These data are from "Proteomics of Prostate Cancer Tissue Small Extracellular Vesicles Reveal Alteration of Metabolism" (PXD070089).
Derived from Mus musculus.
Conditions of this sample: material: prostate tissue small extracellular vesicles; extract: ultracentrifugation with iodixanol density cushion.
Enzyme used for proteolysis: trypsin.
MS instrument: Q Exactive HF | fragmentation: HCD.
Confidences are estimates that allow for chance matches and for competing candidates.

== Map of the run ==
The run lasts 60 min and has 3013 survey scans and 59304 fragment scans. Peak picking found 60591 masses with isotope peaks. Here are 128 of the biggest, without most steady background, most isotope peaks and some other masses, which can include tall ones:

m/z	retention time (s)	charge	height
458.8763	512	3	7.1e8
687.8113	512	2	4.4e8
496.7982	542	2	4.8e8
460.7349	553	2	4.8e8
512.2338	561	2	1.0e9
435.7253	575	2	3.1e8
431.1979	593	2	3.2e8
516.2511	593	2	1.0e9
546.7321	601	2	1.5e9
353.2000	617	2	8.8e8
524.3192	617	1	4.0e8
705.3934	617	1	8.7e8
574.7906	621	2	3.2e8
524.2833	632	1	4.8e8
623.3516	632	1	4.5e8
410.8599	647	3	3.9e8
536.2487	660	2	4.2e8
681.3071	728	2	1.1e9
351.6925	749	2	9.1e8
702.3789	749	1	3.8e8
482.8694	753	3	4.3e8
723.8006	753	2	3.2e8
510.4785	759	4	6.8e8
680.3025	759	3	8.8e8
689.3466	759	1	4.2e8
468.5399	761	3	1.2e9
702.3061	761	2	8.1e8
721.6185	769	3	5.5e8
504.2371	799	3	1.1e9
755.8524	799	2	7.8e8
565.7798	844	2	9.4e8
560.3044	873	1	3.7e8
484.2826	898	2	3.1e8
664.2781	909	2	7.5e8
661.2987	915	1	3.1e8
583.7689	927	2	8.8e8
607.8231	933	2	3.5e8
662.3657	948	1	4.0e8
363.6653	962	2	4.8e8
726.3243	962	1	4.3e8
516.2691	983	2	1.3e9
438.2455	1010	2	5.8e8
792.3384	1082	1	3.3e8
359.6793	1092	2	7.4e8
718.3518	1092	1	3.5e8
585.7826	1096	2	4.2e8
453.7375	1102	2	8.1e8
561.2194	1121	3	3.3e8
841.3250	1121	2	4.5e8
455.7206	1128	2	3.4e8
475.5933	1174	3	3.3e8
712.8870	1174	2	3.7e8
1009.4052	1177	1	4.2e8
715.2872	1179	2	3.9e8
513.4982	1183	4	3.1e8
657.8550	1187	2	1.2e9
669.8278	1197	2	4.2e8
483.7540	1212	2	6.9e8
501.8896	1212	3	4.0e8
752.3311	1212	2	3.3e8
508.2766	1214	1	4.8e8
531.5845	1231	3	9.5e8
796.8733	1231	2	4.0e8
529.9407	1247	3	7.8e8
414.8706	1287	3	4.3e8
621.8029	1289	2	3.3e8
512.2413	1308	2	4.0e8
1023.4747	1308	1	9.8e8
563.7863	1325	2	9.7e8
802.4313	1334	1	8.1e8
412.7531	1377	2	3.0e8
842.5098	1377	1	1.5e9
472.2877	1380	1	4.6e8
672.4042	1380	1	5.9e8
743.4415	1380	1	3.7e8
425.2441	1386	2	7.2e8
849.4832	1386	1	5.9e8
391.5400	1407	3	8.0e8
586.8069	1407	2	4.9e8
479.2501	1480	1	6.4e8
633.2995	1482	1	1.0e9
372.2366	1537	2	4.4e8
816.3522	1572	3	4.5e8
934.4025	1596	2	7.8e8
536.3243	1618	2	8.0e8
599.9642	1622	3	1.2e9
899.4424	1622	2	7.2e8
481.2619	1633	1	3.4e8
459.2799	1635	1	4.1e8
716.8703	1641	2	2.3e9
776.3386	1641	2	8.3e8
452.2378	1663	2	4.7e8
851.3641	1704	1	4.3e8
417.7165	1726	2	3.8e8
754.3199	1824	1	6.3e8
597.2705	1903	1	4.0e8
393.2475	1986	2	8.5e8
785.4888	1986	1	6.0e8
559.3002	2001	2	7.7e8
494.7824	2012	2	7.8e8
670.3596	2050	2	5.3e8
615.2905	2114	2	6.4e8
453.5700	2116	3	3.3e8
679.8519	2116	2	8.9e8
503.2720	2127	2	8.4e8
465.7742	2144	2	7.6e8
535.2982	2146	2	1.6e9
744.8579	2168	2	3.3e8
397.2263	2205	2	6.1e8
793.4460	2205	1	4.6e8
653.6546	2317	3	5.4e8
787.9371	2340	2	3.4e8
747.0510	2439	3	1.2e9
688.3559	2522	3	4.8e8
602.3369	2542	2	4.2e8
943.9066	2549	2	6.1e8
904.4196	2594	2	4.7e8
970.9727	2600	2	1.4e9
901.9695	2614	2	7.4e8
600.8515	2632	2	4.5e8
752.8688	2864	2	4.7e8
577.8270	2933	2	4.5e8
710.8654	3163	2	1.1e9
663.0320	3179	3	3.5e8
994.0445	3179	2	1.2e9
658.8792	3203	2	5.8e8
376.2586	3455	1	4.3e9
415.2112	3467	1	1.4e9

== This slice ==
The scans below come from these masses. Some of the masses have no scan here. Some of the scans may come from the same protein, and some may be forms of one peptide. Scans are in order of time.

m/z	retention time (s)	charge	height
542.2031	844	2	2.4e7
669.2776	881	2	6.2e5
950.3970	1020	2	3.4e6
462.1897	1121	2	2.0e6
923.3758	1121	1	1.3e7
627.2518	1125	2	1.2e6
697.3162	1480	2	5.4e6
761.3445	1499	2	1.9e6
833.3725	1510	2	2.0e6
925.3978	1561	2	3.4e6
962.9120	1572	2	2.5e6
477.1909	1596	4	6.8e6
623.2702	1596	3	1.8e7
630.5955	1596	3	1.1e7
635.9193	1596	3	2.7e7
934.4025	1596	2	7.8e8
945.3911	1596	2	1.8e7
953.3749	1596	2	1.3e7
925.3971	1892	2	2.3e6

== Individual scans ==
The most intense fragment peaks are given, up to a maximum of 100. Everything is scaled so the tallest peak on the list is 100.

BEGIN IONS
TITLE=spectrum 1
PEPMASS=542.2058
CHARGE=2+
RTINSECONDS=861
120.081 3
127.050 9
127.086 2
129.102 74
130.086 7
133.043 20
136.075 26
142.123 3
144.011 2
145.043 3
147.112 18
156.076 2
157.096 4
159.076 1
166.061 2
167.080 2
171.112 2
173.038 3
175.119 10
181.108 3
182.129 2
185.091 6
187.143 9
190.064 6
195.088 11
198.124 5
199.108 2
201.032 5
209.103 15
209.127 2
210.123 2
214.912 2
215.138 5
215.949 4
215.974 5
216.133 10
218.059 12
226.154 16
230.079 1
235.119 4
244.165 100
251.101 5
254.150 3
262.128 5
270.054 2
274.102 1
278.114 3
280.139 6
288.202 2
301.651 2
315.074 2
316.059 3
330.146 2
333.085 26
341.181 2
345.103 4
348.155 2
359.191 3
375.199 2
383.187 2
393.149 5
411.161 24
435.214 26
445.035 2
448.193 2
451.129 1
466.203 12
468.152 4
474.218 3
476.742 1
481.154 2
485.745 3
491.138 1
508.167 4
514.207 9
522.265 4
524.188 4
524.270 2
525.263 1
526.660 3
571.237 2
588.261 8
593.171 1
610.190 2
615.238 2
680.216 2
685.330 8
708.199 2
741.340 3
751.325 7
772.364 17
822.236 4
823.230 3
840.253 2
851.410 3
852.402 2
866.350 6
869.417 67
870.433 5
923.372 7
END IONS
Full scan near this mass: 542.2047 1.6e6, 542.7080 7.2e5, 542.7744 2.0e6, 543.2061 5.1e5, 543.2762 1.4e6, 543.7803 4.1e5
Labelled peaks: 147.112 (y1); 244.165 (y2); 359.191 (y3); 474.218 (y4); 588.261 (y5); 751.325 (y6); 866.350 (y7); 923.372 (y8); 218.059 (b2); 333.085 (b3); 610.190 (b5); 129.102 (y1-H2O); 130.086 (y1-NH3); 226.154 (y2-H2O); 341.181 (y3-H2O); 571.237 (y5-NH3); 315.074 (b3-H2O); 822.236 (b7-H2O); 133.043 (a1); 190.064 (a2); 345.103 (int(NDD)); 508.167 (int(DYND)); 136.075 (immonium Y)
Putative peptide: C[Carbamidomethyl]GDYNDDPK
Probability: 0.99
Source protein: Mucin-2 (Fcgbpl1, E9PVG8)

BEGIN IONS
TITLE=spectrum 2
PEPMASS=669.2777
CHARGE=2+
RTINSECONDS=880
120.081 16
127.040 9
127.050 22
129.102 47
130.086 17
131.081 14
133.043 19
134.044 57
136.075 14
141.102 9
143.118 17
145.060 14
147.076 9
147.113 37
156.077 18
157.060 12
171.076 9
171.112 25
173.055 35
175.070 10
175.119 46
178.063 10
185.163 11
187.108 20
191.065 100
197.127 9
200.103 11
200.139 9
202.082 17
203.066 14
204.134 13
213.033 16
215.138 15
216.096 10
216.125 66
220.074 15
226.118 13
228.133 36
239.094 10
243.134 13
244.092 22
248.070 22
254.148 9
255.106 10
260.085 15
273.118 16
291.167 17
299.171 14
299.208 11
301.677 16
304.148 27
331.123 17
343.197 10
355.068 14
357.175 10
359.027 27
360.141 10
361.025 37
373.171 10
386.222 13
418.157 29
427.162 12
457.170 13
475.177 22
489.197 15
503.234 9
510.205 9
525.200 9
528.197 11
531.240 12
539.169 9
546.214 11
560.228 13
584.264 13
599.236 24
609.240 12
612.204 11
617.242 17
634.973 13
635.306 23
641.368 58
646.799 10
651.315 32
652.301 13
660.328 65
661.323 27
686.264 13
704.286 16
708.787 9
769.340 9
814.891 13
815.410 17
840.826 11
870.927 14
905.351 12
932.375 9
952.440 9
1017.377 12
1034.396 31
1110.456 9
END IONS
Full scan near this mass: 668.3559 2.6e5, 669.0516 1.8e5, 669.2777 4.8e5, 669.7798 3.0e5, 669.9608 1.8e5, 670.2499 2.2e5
Labelled peaks: 134.044 (y1); 191.065 (y2); 304.148 (y3); 203.066 (b2); 260.085 (b3); 475.177 (b5); 546.214 (b6); 617.242 (b7); 704.286 (b8); 905.351 (b10); 1034.396 (b11); 173.055 (y2-H2O); 457.170 (b5-H2O); 528.197 (b6-H2O); 599.236 (b7-H2O); 686.264 (b8-H2O); 1017.377 (b11-NH3); 175.070 (a2); 255.106 (int(GSQ-H2O)); 273.118 (int(GSQ)); 331.123 (int(SNE)); 357.175 (int(NEL)); 418.157 (int(SSNE))
Putative peptide: SDGSQAASSNELGD
Probability: 0.99
Source protein: Mucin-2 (Fcgbpl1, E9PVG8)

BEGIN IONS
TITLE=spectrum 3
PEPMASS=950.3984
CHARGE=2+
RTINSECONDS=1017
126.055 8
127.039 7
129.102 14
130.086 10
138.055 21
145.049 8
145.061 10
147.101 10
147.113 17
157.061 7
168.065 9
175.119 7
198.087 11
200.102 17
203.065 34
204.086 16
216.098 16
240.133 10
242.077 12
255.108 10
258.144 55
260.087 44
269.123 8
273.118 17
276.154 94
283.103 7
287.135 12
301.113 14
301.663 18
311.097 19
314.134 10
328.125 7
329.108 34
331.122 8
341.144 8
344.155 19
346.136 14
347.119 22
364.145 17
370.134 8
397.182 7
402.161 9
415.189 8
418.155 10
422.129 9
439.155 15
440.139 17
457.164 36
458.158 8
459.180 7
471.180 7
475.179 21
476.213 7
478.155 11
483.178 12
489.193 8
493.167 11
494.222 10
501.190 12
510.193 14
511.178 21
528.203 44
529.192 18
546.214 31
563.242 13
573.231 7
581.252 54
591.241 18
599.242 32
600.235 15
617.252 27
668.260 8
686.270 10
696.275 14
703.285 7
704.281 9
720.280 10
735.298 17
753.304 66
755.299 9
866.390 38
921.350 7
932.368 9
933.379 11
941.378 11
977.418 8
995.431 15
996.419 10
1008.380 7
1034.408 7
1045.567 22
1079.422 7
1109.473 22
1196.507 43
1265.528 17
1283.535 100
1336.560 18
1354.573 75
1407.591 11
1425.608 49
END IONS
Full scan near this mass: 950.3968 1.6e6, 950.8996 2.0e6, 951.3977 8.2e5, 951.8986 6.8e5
Compared with scan 2, the neutral mass is about 562.24 Da heavier. The peaks in common include that scan's b2, b3, b5, b6, b7, b8 and b11. Shifted by that mass: scan 2's y1 to 696.275 (y5 here), y2 to 753.304 (y6 here), y3 to 866.390 (y7 here).
Labelled peaks: 147.113 (y1); 276.154 (y2); 494.222 (y3); 581.252 (y4); 696.275 (y5); 753.304 (y6); 866.390 (y7); 995.431 (y8); 1109.473 (y9); 1196.507 (y10); 1283.535 (y11); 1354.573 (y12); 1425.608 (y13); 203.065 (b2); 260.087 (b3); 347.119 (b4); 475.179 (b5); 546.214 (b6); 617.252 (b7); 704.281 (b8); 1034.408 (b11); 129.102 (y1-H2O); 130.086 (y1-NH3); 258.144 (y2-H2O); 476.213 (y3-H2O); 563.242 (y4-H2O); 735.298 (y6-H2O); 977.418 (y8-H2O); 1265.528 (y11-H2O); 1336.560 (y12-H2O); 1407.591 (y13-H2O); 242.077 (b3-H2O); 329.108 (b4-H2O); 457.164 (b5-H2O); 458.158 (b5-NH3); 528.203 (b6-H2O); 529.192 (b6-NH3); 599.242 (b7-H2O); 686.270 (b8-H2O); 941.378 (prec-H2O(2+)); 145.061 (int(GS)); 198.087 (int(SQ-H2O)); 200.102 (int(QA)); 216.098 (int(SQ)); 255.108 (int(GSQ-H2O)); 269.123 (int(SQA-H2O)); 273.118 (int(GSQ)); 287.135 (int(SQA)); 331.122 (int(SNE)); 344.155 (int(GSQA)); 418.155 (int(SSNE)); 478.155 (int(GDSW[Dioxidation]))
Putative peptide: SDGSQAASSNELGDSW[Dioxidation]EK
Probability: 0.90
Source protein: Mucin-2 (Fcgbpl1, E9PVG8)

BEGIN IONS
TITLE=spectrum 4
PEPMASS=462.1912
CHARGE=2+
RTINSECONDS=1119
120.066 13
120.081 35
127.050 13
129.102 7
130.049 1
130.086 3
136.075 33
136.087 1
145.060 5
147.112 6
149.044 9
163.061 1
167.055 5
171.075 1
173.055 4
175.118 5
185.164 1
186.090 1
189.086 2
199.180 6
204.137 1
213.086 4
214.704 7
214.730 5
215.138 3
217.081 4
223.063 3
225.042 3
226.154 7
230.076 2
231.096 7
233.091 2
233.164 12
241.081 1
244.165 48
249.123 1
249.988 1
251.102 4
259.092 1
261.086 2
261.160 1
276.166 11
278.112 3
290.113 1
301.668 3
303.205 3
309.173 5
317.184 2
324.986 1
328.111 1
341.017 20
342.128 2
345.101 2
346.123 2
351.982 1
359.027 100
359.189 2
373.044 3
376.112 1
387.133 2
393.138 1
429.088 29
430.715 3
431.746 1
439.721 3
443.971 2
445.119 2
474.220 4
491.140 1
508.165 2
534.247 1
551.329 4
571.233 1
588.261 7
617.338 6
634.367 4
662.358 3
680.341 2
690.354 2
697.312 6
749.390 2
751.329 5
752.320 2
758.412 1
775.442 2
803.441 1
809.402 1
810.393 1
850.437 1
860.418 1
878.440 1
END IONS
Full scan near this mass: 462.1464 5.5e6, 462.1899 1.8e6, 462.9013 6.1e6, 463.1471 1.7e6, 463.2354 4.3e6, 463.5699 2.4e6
Compared with scan 1, this peptide measures about 160.03 Da lighter. Recurring here: scan 1's y1, y2, y3, y4, y5 and y6. Moved by the same mass: scan 1's b3 to 173.055 (b2 here).
Labelled peaks: 147.112 (y1); 244.165 (y2); 359.189 (y3); 474.220 (y4); 588.261 (y5); 751.329 (y6); 173.055 (b2); 129.102 (y1-H2O); 130.086 (y1-NH3); 226.154 (y2-H2O); 571.233 (y5-NH3); 145.060 (a2); 328.111 (int(DDP)); 345.101 (int(NDD)); 393.138 (int(DYN)); 508.165 (int(DYND)); 136.075 (immonium Y)
Putative peptide: GDYNDDPK
Probability: 0.99
Source protein: Mucin-2 (Fcgbpl1, E9PVG8)

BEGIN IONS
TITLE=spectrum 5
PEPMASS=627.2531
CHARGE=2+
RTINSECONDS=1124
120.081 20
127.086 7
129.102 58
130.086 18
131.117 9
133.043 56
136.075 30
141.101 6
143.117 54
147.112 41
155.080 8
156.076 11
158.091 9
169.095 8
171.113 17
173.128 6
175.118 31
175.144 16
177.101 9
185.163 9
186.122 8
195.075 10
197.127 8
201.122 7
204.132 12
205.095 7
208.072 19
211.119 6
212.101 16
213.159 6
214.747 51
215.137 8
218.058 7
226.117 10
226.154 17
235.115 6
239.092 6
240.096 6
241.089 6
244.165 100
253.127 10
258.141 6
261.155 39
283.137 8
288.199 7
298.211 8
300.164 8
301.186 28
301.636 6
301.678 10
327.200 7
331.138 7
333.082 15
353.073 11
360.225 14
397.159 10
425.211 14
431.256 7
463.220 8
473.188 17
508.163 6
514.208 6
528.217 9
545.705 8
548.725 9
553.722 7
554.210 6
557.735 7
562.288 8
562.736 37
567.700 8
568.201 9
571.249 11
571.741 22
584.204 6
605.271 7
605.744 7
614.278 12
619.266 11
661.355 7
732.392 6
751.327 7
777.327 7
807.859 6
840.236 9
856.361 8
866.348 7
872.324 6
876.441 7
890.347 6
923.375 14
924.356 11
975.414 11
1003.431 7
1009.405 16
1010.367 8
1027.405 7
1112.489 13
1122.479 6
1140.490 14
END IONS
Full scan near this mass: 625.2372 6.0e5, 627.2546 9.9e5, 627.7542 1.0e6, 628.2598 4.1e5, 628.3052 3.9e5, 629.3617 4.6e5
Compared with scan 1, the neutral mass is about 170.09 Da heavier. Recurring here: that scan's y1, y2, y6, y7 and y8.
Labelled peaks: 147.112 (y1); 244.165 (y2); 751.327 (y6); 866.348 (y7); 923.375 (y8); 171.113 (b2); 331.138 (b3); 1010.367 (b9); 129.102 (y1-H2O); 130.086 (y1-NH3); 226.154 (y2-H2O); 143.117 (a2); 133.043 (immonium C(cam)); 136.075 (immonium Y)
Putative peptide: GLC[Carbamidomethyl]GDYNDDPK
Probability: 0.90
Source protein: Mucin-2 (Fcgbpl1, E9PVG8)

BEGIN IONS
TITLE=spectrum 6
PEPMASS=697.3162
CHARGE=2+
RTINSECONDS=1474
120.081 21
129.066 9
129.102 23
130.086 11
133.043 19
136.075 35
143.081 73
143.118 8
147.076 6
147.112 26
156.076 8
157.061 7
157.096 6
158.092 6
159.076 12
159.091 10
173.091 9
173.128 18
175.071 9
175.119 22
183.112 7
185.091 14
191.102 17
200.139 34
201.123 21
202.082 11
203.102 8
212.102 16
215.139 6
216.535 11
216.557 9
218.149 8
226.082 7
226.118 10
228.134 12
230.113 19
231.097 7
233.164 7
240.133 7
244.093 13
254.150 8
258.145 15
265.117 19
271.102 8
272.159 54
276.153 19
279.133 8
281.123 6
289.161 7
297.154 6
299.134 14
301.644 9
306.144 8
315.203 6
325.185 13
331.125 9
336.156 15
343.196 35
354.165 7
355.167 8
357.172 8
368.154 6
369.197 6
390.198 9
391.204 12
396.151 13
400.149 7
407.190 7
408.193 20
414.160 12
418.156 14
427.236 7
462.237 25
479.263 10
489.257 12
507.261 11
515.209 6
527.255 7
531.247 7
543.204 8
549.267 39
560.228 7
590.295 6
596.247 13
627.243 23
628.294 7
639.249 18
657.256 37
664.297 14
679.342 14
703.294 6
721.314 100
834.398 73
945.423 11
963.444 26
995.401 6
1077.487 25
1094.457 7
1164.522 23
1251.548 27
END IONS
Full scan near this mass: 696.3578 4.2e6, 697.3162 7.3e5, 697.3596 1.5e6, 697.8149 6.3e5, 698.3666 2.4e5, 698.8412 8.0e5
Labelled peaks: 147.112 (y1); 276.153 (y2); 462.237 (y3); 549.267 (y4); 664.297 (y5); 721.314 (y6); 834.398 (y7); 963.444 (y8); 1077.487 (y9); 1164.522 (y10); 1251.548 (y11); 143.081 (b2); 230.113 (b3); 560.228 (b6); 129.102 (y1-H2O); 130.086 (y1-NH3); 258.145 (y2-H2O); 703.294 (y6-H2O); 945.423 (y8-H2O); 212.102 (b3-H2O); 299.134 (b4-H2O); 414.160 (b5-NH3); 543.204 (b6-NH3); 331.125 (int(SNE)); 418.156 (int(SSNE)); 159.091 (immonium W)
Putative peptide: AASSNELGDSWEK
Probability: 0.99
Source protein: Mucin-2 (Fcgbpl1, E9PVG8)

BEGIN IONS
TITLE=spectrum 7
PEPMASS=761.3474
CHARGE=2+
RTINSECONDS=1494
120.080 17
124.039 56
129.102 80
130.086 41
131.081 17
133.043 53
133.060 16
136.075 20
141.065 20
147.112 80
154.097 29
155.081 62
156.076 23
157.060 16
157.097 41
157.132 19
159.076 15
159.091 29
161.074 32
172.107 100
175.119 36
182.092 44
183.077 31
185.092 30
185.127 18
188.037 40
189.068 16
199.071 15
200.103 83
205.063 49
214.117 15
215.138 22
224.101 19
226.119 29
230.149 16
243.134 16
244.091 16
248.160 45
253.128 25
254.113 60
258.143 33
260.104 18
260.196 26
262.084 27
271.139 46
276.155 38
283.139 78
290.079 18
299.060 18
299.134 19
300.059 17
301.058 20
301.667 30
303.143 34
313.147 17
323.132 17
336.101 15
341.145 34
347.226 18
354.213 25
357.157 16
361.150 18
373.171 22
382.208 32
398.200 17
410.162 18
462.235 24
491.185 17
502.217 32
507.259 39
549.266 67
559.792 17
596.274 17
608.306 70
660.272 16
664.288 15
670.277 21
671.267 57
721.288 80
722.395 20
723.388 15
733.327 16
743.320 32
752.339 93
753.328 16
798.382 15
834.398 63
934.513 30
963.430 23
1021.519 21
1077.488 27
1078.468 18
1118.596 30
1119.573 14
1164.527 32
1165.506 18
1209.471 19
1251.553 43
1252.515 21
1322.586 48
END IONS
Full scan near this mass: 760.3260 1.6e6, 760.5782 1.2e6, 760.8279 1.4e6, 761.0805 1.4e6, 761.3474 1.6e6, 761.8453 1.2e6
Against scan 6, the neutral mass is about 128.06 Da heavier. The peaks in common include scan 6's y3, y4, y5, y7, y8, y9, y10 and y11. Shifted by that mass: that scan's b2 to 271.139 (b3 here).
Labelled peaks: 147.112 (y1); 276.155 (y2); 462.235 (y3); 549.266 (y4); 664.288 (y5); 834.398 (y7); 963.430 (y8); 1077.488 (y9); 1164.527 (y10); 1251.553 (y11); 1322.586 (y12); 200.103 (b2); 271.139 (b3); 129.102 (y1-H2O); 130.086 (y1-NH3); 258.143 (y2-H2O); 182.092 (b2-H2O); 183.077 (b2-NH3); 253.128 (b3-H2O); 254.113 (b3-NH3); 341.145 (b4-NH3); 670.277 (b7-H2O); 671.267 (b7-NH3); 172.107 (a2); 752.339 (prec-H2O(2+)); 373.171 (int(LGDS)); 159.091 (immonium W)
Putative peptide: QAASSNELGDSWEK
Probability: 0.99
Source protein: Mucin-2 (Fcgbpl1, E9PVG8)

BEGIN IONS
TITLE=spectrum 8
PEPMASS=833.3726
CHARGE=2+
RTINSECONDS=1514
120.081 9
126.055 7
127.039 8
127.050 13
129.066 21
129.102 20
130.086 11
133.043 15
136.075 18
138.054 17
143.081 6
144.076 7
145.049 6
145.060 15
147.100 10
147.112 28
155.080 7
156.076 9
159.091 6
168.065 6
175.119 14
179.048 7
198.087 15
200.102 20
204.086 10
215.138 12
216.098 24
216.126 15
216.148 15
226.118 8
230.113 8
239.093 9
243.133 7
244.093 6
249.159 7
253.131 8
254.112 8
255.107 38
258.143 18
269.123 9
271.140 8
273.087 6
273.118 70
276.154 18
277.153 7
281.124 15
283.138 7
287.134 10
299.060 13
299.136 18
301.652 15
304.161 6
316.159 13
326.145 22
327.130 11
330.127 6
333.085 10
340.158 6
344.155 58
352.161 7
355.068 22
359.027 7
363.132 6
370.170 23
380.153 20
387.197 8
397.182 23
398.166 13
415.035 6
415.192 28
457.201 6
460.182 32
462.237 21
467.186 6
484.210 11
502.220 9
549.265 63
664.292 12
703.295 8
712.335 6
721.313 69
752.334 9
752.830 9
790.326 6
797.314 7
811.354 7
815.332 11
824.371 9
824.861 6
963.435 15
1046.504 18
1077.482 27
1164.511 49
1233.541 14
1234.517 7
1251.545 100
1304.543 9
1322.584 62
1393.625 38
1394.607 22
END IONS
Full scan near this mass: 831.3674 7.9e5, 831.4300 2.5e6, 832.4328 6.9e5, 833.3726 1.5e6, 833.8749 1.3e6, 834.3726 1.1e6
Compared with scan 7, this peptide measures about 144.05 Da heavier. Shared peaks include scan 7's y3, y4, y5, y8, y9, y10, y11 and y12. Moved by the same mass: scan 7's b2 to 344.155 (b4 here), b3 to 415.192 (b5 here).
Labelled peaks: 147.112 (y1); 276.154 (y2); 462.237 (y3); 549.265 (y4); 664.292 (y5); 721.313 (y6); 963.435 (y8); 1077.482 (y9); 1164.511 (y10); 1251.545 (y11); 1322.584 (y12); 1393.625 (y13); 145.060 (b2); 273.118 (b3); 344.155 (b4); 415.192 (b5); 502.220 (b6); 703.295 (b8); 129.102 (y1-H2O); 130.086 (y1-NH3); 258.143 (y2-H2O); 1233.541 (y11-H2O); 1234.517 (y11-NH3); 752.334 (y14-H2O(2+)); 752.830 (y14-NH3(2+)); 127.050 (b2-H2O); 255.107 (b3-H2O); 326.145 (b4-H2O); 327.130 (b4-NH3); 397.182 (b5-H2O); 398.166 (b5-NH3); 484.210 (b6-H2O); 316.159 (a4); 387.197 (a5); 824.861 (prec-NH3(2+)); 143.081 (int(AA)); 198.087 (int(SQ-H2O)); 200.102 (int(QA)); 215.138 (int(EL-CO)); 216.098 (int(SQ)); 230.113 (int(AAS)); 243.133 (int(EL)); 244.093 (int(NE)); 269.123 (int(SQA-H2O)); 271.140 (int(QAA)); 287.134 (int(SQA)); 159.091 (immonium W)
Putative peptide: GSQAASSNELGDSWEK
Probability: 0.99
Source protein: Mucin-2 (Fcgbpl1, E9PVG8)

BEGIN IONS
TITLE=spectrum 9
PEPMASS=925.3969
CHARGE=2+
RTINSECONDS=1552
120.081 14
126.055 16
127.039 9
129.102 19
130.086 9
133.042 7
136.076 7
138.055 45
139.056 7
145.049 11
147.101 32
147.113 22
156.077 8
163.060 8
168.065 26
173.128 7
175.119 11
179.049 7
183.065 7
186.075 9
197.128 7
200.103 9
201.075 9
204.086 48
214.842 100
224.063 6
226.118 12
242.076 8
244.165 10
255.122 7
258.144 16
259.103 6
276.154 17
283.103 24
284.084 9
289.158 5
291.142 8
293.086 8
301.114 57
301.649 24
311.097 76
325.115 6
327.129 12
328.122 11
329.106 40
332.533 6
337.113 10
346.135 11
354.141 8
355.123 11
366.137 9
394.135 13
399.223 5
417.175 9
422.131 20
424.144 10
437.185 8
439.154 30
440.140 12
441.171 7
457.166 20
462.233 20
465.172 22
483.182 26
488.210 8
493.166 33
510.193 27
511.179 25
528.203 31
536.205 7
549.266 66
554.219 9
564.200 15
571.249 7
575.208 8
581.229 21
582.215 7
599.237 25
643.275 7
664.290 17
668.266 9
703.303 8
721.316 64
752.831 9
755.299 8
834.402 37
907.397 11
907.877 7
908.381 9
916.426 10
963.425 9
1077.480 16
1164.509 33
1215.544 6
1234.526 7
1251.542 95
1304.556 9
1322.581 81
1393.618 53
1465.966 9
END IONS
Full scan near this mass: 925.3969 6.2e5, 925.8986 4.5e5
Labelled peaks: 147.113 (y1); 276.154 (y2); 462.233 (y3); 549.266 (y4); 664.290 (y5); 721.316 (y6); 834.402 (y7); 1077.480 (y9); 1164.509 (y10); 1251.542 (y11); 1322.581 (y12); 1393.618 (y13); 242.076 (b3); 329.106 (b4); 457.166 (b5); 528.203 (b6); 599.237 (b7); 129.102 (y1-H2O); 130.086 (y1-NH3); 258.144 (y2-H2O); 703.303 (y6-H2O); 1234.526 (y11-NH3); 752.831 (y14-NH3(2+)); 224.063 (b3-H2O); 311.097 (b4-H2O); 439.154 (b5-H2O); 440.140 (b5-NH3); 510.193 (b6-H2O); 511.179 (b6-NH3); 581.229 (b7-H2O); 582.215 (b7-NH3); 668.266 (b8-H2O); 755.299 (b9-H2O); 301.114 (a4); 571.249 (a7); 200.103 (int(QA))
Putative peptide: S[Dehydrated]DGSQAASSNELGDSWEK
Probability: 0.40
Other possibilities: SD[Dehydrated]GSQAASSNELGDSWEK, 0.40; SDGS[Dehydrated]QAASSNELGDSWEK, 0.05
Source protein: Mucin-2 (Fcgbpl1, E9PVG8)

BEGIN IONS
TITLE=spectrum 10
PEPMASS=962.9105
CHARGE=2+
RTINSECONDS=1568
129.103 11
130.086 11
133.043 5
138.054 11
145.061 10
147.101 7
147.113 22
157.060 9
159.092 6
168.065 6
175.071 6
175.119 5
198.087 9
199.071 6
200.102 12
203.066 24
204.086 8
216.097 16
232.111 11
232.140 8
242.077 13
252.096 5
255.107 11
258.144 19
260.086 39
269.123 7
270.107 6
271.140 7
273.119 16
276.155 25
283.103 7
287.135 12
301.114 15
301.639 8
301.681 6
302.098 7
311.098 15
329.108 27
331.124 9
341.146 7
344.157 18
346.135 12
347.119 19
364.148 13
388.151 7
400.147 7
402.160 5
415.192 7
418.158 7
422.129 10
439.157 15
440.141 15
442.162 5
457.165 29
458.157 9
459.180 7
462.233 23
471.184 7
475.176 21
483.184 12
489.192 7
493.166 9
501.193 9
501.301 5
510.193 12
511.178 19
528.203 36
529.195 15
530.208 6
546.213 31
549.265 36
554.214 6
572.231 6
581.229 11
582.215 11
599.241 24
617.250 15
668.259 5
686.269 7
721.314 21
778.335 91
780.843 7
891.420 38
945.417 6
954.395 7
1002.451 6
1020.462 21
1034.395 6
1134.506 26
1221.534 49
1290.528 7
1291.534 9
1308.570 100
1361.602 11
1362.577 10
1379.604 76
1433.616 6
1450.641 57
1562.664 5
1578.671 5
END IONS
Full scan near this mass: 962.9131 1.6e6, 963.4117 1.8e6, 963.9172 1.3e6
Relative to scan 3, this peptide measures about 25.02 Da heavier. The peaks in common include that scan's b3, b4, b5, b6, b7, b11, y1 and y2. Moved by the same mass: that scan's y5 to 721.314, y6 to 778.335, y7 to 891.420, y8 to 1020.462, y9 to 1134.506.
Labelled peaks: 147.113 (y1); 276.155 (y2); 462.233 (y3); 549.265 (y4); 721.314 (y5); 778.335 (y6); 891.420 (y7); 1020.462 (y8); 1134.506 (y9); 1221.534 (y10); 1308.570 (y11); 1379.604 (y12); 1450.641 (y13); 203.066 (b2); 260.086 (b3); 347.119 (b4); 475.176 (b5); 546.213 (b6); 617.250 (b7); 1034.395 (b11); 129.103 (y1-H2O); 130.086 (y1-NH3); 258.144 (y2-H2O); 1002.451 (y8-H2O); 1291.534 (y11-NH3); 1361.602 (y12-H2O); 1362.577 (y12-NH3); 1433.616 (y13-NH3); 780.843 (y14-H2O(2+)); 242.077 (b3-H2O); 329.108 (b4-H2O); 457.165 (b5-H2O); 528.203 (b6-H2O); 599.241 (b7-H2O); 686.269 (b8-H2O); 175.071 (a2); 954.395 (prec-NH3(2+)); 145.061 (int(GS)); 198.087 (int(SQ-H2O)); 200.102 (int(QA)); 216.097 (int(SQ)); 255.107 (int(GSQ-H2O)); 269.123 (int(SQA-H2O)); 271.140 (int(QAA)); 273.119 (int(GSQ)); 287.135 (int(SQA)); 331.124 (int(SNE)); 344.157 (int(GSQA)); 418.158 (int(SSNE)); 159.092 (immonium W)
Putative peptide: SDGSQAASSNELGD[Carbamidomethyl]SWEK
Probability: 0.90
Source protein: Mucin-2 (Fcgbpl1, E9PVG8)

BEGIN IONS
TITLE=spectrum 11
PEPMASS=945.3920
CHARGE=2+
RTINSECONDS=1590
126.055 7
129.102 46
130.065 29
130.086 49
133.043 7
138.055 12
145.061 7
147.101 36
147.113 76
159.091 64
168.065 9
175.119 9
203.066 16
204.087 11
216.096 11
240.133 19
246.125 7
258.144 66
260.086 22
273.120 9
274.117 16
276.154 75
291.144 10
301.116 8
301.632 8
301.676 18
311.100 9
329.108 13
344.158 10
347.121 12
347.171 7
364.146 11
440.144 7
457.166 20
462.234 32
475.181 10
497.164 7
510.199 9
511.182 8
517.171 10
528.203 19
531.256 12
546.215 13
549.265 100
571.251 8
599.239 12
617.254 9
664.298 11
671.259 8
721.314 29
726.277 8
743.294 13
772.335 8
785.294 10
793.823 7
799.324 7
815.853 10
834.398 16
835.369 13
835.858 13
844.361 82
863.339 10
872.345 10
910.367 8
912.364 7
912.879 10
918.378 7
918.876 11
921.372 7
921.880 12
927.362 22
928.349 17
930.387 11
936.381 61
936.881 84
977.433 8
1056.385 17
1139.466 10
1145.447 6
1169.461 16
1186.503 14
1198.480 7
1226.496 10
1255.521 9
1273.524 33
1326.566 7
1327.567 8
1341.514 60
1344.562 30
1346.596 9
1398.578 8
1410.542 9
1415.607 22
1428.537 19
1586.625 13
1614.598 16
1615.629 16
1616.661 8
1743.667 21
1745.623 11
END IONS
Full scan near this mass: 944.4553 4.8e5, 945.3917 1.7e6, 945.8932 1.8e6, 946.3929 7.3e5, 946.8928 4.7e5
Against scan 10, this peptide measures about 35.04 Da lighter. Shared peaks include scan 10's b4, b5, b6, b7, y1, y2, y3 and y4. Moved by the same mass: scan 10's y10 to 1186.503, y11 to 1273.524, y12 to 1344.562, y13 to 1415.607.
Labelled peaks: 147.113 (y1); 276.154 (y2); 462.234 (y3); 549.265 (y4); 664.298 (y5); 721.314 (y6); 834.398 (y7); 1186.503 (y10); 1273.524 (y11); 1344.562 (y12); 1415.607 (y13); 772.335 (y14(2+)); 815.853 (y15(2+)); 844.361 (y16(2+)); 203.066 (b2); 260.086 (b3); 347.121 (b4); 475.181 (b5); 546.215 (b6); 617.254 (b7); 1056.385 (b11); 1169.461 (b12); 1226.496 (b13); 1341.514 (b14); 1428.537 (b15); 1614.598 (b16); 1743.667 (b17); 129.102 (y1-H2O); 130.086 (y1-NH3); 258.144 (y2-H2O); 531.256 (y4-H2O); 1255.521 (y11-H2O); 1326.566 (y12-H2O); 1398.578 (y13-NH3); 835.369 (y16-H2O(2+)); 835.858 (y16-NH3(2+)); 329.108 (b4-H2O); 457.166 (b5-H2O); 528.203 (b6-H2O); 599.239 (b7-H2O); 1410.542 (b15-H2O); 1586.625 (a16); 936.381 (prec-H2O(2+)); 936.881 (prec-NH3(2+)); 145.061 (int(GS)); 216.096 (int(SQ)); 246.125 (int(SW-CO)); 273.120 (int(GSQ)); 274.117 (int(SW)); 344.158 (int(GSQA)); 159.091 (immonium W); 1327.567 (y12-H2O 13C)
Putative peptide: SDGSQAASSNELGDSWEK + a sodium ion in place of a proton (+21.982 Da) (site open)
Probability: 0.90
Source protein: Mucin-2 (Fcgbpl1, E9PVG8)

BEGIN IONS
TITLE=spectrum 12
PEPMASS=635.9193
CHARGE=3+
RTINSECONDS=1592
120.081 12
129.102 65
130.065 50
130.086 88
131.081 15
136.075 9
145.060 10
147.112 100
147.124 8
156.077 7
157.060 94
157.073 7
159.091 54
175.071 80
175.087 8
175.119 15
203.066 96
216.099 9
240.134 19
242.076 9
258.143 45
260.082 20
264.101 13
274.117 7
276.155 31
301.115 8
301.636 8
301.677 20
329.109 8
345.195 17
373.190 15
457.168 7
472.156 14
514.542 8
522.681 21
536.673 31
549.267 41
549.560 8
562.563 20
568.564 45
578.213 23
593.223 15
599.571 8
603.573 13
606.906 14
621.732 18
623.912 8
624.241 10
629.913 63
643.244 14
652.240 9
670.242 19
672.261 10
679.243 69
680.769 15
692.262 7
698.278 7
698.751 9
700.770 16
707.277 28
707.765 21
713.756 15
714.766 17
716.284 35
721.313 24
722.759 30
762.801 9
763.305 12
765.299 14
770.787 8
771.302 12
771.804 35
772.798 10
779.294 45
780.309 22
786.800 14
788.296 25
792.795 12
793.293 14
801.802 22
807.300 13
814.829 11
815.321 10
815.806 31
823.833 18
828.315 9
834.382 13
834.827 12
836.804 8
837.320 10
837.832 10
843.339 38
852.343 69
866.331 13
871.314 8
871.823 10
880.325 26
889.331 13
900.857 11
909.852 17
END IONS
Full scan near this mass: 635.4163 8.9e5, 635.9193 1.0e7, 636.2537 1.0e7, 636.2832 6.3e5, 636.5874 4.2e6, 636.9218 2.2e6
Relative to scan 10, this peptide measures about 19.07 Da lighter. Recurring here: that scan's b2, y1, y2 and y4.
Labelled peaks: 147.112 (y1); 276.155 (y2); 549.267 (y4); 721.313 (y6); 680.769 (y12(2+)); 716.284 (y13(2+)); 780.309 (y14(2+)); 823.833 (y15(2+)); 549.560 (y15(3+)); 852.343 (y16(2+)); 568.564 (y16(3+)); 909.852 (y17(2+)); 606.906 (y17(3+)); 203.066 (b2); 129.102 (y1-H2O); 130.086 (y1-NH3); 258.143 (y2-H2O); 593.223 (y10-NH3(2+)); 672.261 (y12-NH3(2+)); 707.277 (y13-H2O(2+)); 707.765 (y13-NH3(2+)); 771.302 (y14-H2O(2+)); 771.804 (y14-NH3(2+)); 814.829 (y15-H2O(2+)); 815.321 (y15-NH3(2+)); 843.339 (y16-H2O(2+)); 900.857 (y17-H2O(2+)); 242.076 (b3-H2O); 329.109 (b4-H2O); 457.168 (b5-H2O); 175.071 (a2); 629.913 (prec-H2O(3+)); 145.060 (int(GS)); 216.099 (int(SQ)); 274.117 (int(SW)); 159.091 (immonium W)
Putative peptide: SDGSQAASSNELGDSWEK, carrying a calcium ion in place of two protons (+37.947 Da) at an undetermined site
Probability: 0.90
Source protein: Mucin-2 (Fcgbpl1, E9PVG8)

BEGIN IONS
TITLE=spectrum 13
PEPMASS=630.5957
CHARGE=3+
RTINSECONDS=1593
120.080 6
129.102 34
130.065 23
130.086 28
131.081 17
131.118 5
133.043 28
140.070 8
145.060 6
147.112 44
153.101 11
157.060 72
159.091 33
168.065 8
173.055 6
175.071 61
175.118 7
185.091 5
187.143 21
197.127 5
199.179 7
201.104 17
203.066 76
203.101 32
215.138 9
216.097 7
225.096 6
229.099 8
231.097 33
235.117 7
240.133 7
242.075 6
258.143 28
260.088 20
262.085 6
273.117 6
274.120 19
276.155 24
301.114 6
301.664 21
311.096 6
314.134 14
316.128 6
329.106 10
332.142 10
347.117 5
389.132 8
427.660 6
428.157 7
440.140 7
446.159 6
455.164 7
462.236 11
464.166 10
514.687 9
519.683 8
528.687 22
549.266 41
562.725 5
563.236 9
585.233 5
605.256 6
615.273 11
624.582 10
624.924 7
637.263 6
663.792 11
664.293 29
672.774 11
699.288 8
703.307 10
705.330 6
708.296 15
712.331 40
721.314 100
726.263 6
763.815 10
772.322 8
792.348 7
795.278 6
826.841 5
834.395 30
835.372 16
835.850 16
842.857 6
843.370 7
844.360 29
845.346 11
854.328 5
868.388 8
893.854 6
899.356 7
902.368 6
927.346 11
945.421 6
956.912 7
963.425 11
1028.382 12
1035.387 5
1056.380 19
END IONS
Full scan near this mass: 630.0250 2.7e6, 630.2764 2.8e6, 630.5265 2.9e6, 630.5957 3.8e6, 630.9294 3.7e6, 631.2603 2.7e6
The same neutral mass and time as scan 11, whose y2, y3, y4, y5, y6, y7, y14(2+) and y16(2+) are here too. So this is probably the same peptide, although on its own this scan gives no match.
Labelled peaks: no assignments
Putative peptide: no reliable match

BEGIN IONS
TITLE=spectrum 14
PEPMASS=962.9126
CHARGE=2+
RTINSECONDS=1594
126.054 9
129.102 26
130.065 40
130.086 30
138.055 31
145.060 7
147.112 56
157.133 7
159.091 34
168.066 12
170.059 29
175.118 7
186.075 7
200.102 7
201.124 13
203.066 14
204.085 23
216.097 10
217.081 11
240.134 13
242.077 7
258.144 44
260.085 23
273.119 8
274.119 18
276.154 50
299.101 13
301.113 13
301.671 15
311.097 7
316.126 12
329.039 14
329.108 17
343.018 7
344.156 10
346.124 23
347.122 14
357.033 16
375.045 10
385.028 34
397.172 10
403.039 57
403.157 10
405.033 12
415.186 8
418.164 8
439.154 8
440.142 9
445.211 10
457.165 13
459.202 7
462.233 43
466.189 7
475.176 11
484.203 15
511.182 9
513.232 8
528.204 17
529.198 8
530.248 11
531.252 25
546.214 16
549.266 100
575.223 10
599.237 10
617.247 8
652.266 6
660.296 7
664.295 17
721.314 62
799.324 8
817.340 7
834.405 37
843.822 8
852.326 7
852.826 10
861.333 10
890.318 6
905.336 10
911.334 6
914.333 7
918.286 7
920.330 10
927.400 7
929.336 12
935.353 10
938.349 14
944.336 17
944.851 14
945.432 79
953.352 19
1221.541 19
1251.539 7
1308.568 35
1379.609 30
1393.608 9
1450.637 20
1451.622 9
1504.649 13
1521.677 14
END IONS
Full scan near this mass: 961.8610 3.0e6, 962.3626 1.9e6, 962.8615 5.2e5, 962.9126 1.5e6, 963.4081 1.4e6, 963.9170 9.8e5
The same precursor as scan 10 and at about the same time. A modification may sit on another residue here, which would move the fragments between the two sites. Shared peaks include that scan's y1, y2, y3, y4, y10, y11, y12 and y13.
Labelled peaks: 147.112 (y1); 276.154 (y2); 462.233 (y3); 549.266 (y4); 664.295 (y5); 721.314 (y6); 834.405 (y7); 1221.541 (y10); 1308.568 (y11); 1379.609 (y12); 1450.637 (y13); 203.066 (b2); 260.085 (b3); 347.122 (b4); 475.176 (b5); 546.214 (b6); 617.247 (b7); 129.102 (y1-H2O); 130.086 (y1-NH3); 258.144 (y2-H2O); 445.211 (y3-NH3); 531.252 (y4-H2O); 242.077 (b3-H2O); 329.108 (b4-H2O); 457.165 (b5-H2O); 528.204 (b6-H2O); 599.237 (b7-H2O); 145.060 (int(GS)); 200.102 (int(QA)); 216.097 (int(SQ)); 273.119 (int(GSQ)); 274.119 (int(SW)); 301.113 (int(NE[Carbamidomethyl])); 316.126 (int(WE)); 344.156 (int(GSQA)); 159.091 (immonium W)
Putative peptide: SDGSQAASSNE[Carbamidomethyl]LGDSWEK
Probability: 0.70
Source protein: Mucin-2 (Fcgbpl1, E9PVG8), if the peptide is right

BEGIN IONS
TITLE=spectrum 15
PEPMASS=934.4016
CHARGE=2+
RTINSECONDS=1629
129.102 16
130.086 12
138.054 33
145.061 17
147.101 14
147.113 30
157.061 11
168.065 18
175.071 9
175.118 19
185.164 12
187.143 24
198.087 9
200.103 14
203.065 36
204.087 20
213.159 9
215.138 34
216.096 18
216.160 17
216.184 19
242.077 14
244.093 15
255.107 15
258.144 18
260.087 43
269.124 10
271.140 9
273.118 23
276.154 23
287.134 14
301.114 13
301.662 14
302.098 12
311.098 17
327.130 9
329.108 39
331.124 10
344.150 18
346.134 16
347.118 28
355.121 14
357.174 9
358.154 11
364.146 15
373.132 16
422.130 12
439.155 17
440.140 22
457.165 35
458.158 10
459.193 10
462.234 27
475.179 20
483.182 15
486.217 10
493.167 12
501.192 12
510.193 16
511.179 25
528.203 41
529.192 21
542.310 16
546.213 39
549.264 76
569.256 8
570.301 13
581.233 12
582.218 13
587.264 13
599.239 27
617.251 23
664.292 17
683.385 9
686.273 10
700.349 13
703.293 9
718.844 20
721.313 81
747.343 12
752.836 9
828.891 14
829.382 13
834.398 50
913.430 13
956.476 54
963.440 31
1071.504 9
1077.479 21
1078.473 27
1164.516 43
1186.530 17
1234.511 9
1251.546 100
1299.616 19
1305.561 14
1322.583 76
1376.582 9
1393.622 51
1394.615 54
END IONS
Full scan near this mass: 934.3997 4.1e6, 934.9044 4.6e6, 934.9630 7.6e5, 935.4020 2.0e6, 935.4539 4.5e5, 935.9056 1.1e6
Compared with scan 10, the neutral mass is about 57.02 Da lighter. The peaks in common include that scan's b4, b5, b6, b7, y1, y2, y3 and y4. Moved by the same mass: that scan's y5 to 664.292, y6 to 721.313, y7 to 834.398, y8 to 963.440, y9 to 1077.479.
Labelled peaks: 147.113 (y1); 276.154 (y2); 462.234 (y3); 549.264 (y4); 664.292 (y5); 721.313 (y6); 834.398 (y7); 963.440 (y8); 1077.479 (y9); 1164.516 (y10); 1251.546 (y11); 1322.583 (y12); 1393.622 (y13); 203.065 (b2); 260.087 (b3); 347.118 (b4); 475.179 (b5); 546.213 (b6); 617.251 (b7); 129.102 (y1-H2O); 130.086 (y1-NH3); 258.144 (y2-H2O); 1234.511 (y11-NH3); 1305.561 (y12-NH3); 1376.582 (y13-NH3); 752.836 (y14-NH3(2+)); 242.077 (b3-H2O); 329.108 (b4-H2O); 457.165 (b5-H2O); 528.203 (b6-H2O); 529.192 (b6-NH3); 599.239 (b7-H2O); 686.273 (b8-H2O); 175.071 (a2); 145.061 (int(GS)); 198.087 (int(SQ-H2O)); 200.103 (int(QA)); 216.096 (int(SQ)); 244.093 (int(NE)); 255.107 (int(GSQ-H2O)); 269.124 (int(SQA-H2O)); 271.140 (int(QAA)); 273.118 (int(GSQ)); 287.134 (int(SQA)); 331.124 (int(SNE)); 357.174 (int(NEL)); 1078.473 (y9 13C); 1394.615 (y13 13C)
Putative peptide: SDGSQAASSNELGDSWEK
Probability: 0.99
Source protein: Mucin-2 (Fcgbpl1, E9PVG8)

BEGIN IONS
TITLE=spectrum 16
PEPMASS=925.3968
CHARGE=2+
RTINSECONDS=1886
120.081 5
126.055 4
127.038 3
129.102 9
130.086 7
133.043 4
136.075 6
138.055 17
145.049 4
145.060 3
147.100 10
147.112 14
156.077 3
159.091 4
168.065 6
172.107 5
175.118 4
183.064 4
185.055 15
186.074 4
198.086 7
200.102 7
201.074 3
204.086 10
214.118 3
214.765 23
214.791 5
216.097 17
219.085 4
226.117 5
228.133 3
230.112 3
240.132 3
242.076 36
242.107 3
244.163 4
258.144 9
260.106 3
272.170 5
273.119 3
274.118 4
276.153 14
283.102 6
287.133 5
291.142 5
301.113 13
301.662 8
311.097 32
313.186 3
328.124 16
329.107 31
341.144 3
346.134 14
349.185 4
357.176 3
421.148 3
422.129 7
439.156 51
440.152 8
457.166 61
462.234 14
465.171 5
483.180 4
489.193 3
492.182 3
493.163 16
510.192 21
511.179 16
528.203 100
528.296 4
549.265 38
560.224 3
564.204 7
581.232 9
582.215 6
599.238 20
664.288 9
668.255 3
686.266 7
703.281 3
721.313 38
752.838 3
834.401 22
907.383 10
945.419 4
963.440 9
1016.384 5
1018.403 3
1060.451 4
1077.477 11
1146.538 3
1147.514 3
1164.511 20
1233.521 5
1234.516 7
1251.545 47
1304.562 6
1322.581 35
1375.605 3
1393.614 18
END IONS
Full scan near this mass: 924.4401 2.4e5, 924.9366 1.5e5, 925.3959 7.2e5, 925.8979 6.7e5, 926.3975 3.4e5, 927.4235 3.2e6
Labelled peaks: 147.112 (y1); 276.153 (y2); 462.234 (y3); 549.265 (y4); 664.288 (y5); 721.313 (y6); 834.401 (y7); 963.440 (y8); 1077.477 (y9); 1164.511 (y10); 1251.545 (y11); 1322.581 (y12); 1393.614 (y13); 185.055 (b2); 242.076 (b3); 329.107 (b4); 457.166 (b5); 528.203 (b6); 599.238 (b7); 686.266 (b8); 1016.384 (b11); 129.102 (y1-H2O); 130.086 (y1-NH3); 258.144 (y2-H2O); 945.419 (y8-H2O); 1060.451 (y9-NH3); 1233.521 (y11-H2O); 1234.516 (y11-NH3); 1304.562 (y12-H2O); 1375.605 (y13-H2O); 311.097 (b4-H2O); 439.156 (b5-H2O); 510.192 (b6-H2O); 511.179 (b6-NH3); 581.232 (b7-H2O); 582.215 (b7-NH3); 668.255 (b8-H2O); 301.113 (a4); 145.060 (int(GS)); 172.107 (int(QA-CO)); 198.086 (int(SQ-H2O)); 200.102 (int(QA)); 216.097 (int(SQ)); 230.112 (int(AAS)); 273.119 (int(GSQ)); 274.118 (int(SW)); 287.133 (int(SQA)); 357.176 (int(NEL)); 159.091 (immonium W)
Putative peptide: S[Dehydrated]DGSQAASSNELGDSWEK
Probability: 0.45
Other possibilities: SD[Dehydrated]GSQAASSNELGDSWEK, 0.45
Source protein: Mucin-2 (Fcgbpl1, E9PVG8)

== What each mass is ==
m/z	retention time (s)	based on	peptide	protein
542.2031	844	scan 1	C[Carbamidomethyl]GDYNDDPK	Fcgbpl1
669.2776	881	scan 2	SDGSQAASSNELGD	Fcgbpl1
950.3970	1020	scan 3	SDGSQAASSNELGDSW[Dioxidation]EK	Fcgbpl1
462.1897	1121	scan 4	GDYNDDPK	Fcgbpl1
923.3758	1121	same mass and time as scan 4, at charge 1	GDYNDDPK	Fcgbpl1
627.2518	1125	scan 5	GLC[Carbamidomethyl]GDYNDDPK	Fcgbpl1
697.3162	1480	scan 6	AASSNELGDSWEK	Fcgbpl1
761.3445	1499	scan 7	QAASSNELGDSWEK	Fcgbpl1
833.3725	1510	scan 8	GSQAASSNELGDSWEK	Fcgbpl1
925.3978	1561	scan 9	S[Dehydrated]DGSQAASSNELGDSWEK (site uncertain)	Fcgbpl1
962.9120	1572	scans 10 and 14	SDGSQAASSNELGD[Carbamidomethyl]SWEK	Fcgbpl1
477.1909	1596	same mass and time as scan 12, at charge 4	SDGSQAASSNELGDSWEK + a calcium ion in place of two protons (+37.947 Da) (site open)	Fcgbpl1
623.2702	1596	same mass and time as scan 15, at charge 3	SDGSQAASSNELGDSWEK	Fcgbpl1
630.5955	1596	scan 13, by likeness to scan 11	SDGSQAASSNELGDSWEK with a sodium ion in place of a proton (+21.982 Da) (unlocalised)	Fcgbpl1
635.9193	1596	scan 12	SDGSQAASSNELGDSWEK with a calcium ion in place of two protons (+37.947 Da); the site is not settled	Fcgbpl1
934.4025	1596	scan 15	SDGSQAASSNELGDSWEK	Fcgbpl1
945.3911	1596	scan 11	SDGSQAASSNELGDSWEK with a sodium ion in place of a proton (+21.982 Da); the site is not settled	Fcgbpl1
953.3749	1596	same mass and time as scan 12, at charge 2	SDGSQAASSNELGDSWEK and a calcium ion in place of two protons (+37.947 Da), position not fixed by the fragments	Fcgbpl1
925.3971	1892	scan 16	S[Dehydrated]DGSQAASSNELGDSWEK (site uncertain)	Fcgbpl1

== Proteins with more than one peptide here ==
- Scans 1, 2, 3, 4, 5, 6, 7, 8, 9, 10, 11, 12, 15 and 16: 8 peptides of Mucin-2 (Fcgbpl1, E9PVG8). These scans cover residues 970-980 and 986-1003 of its 2581 residues. Scan 14 may belong here too.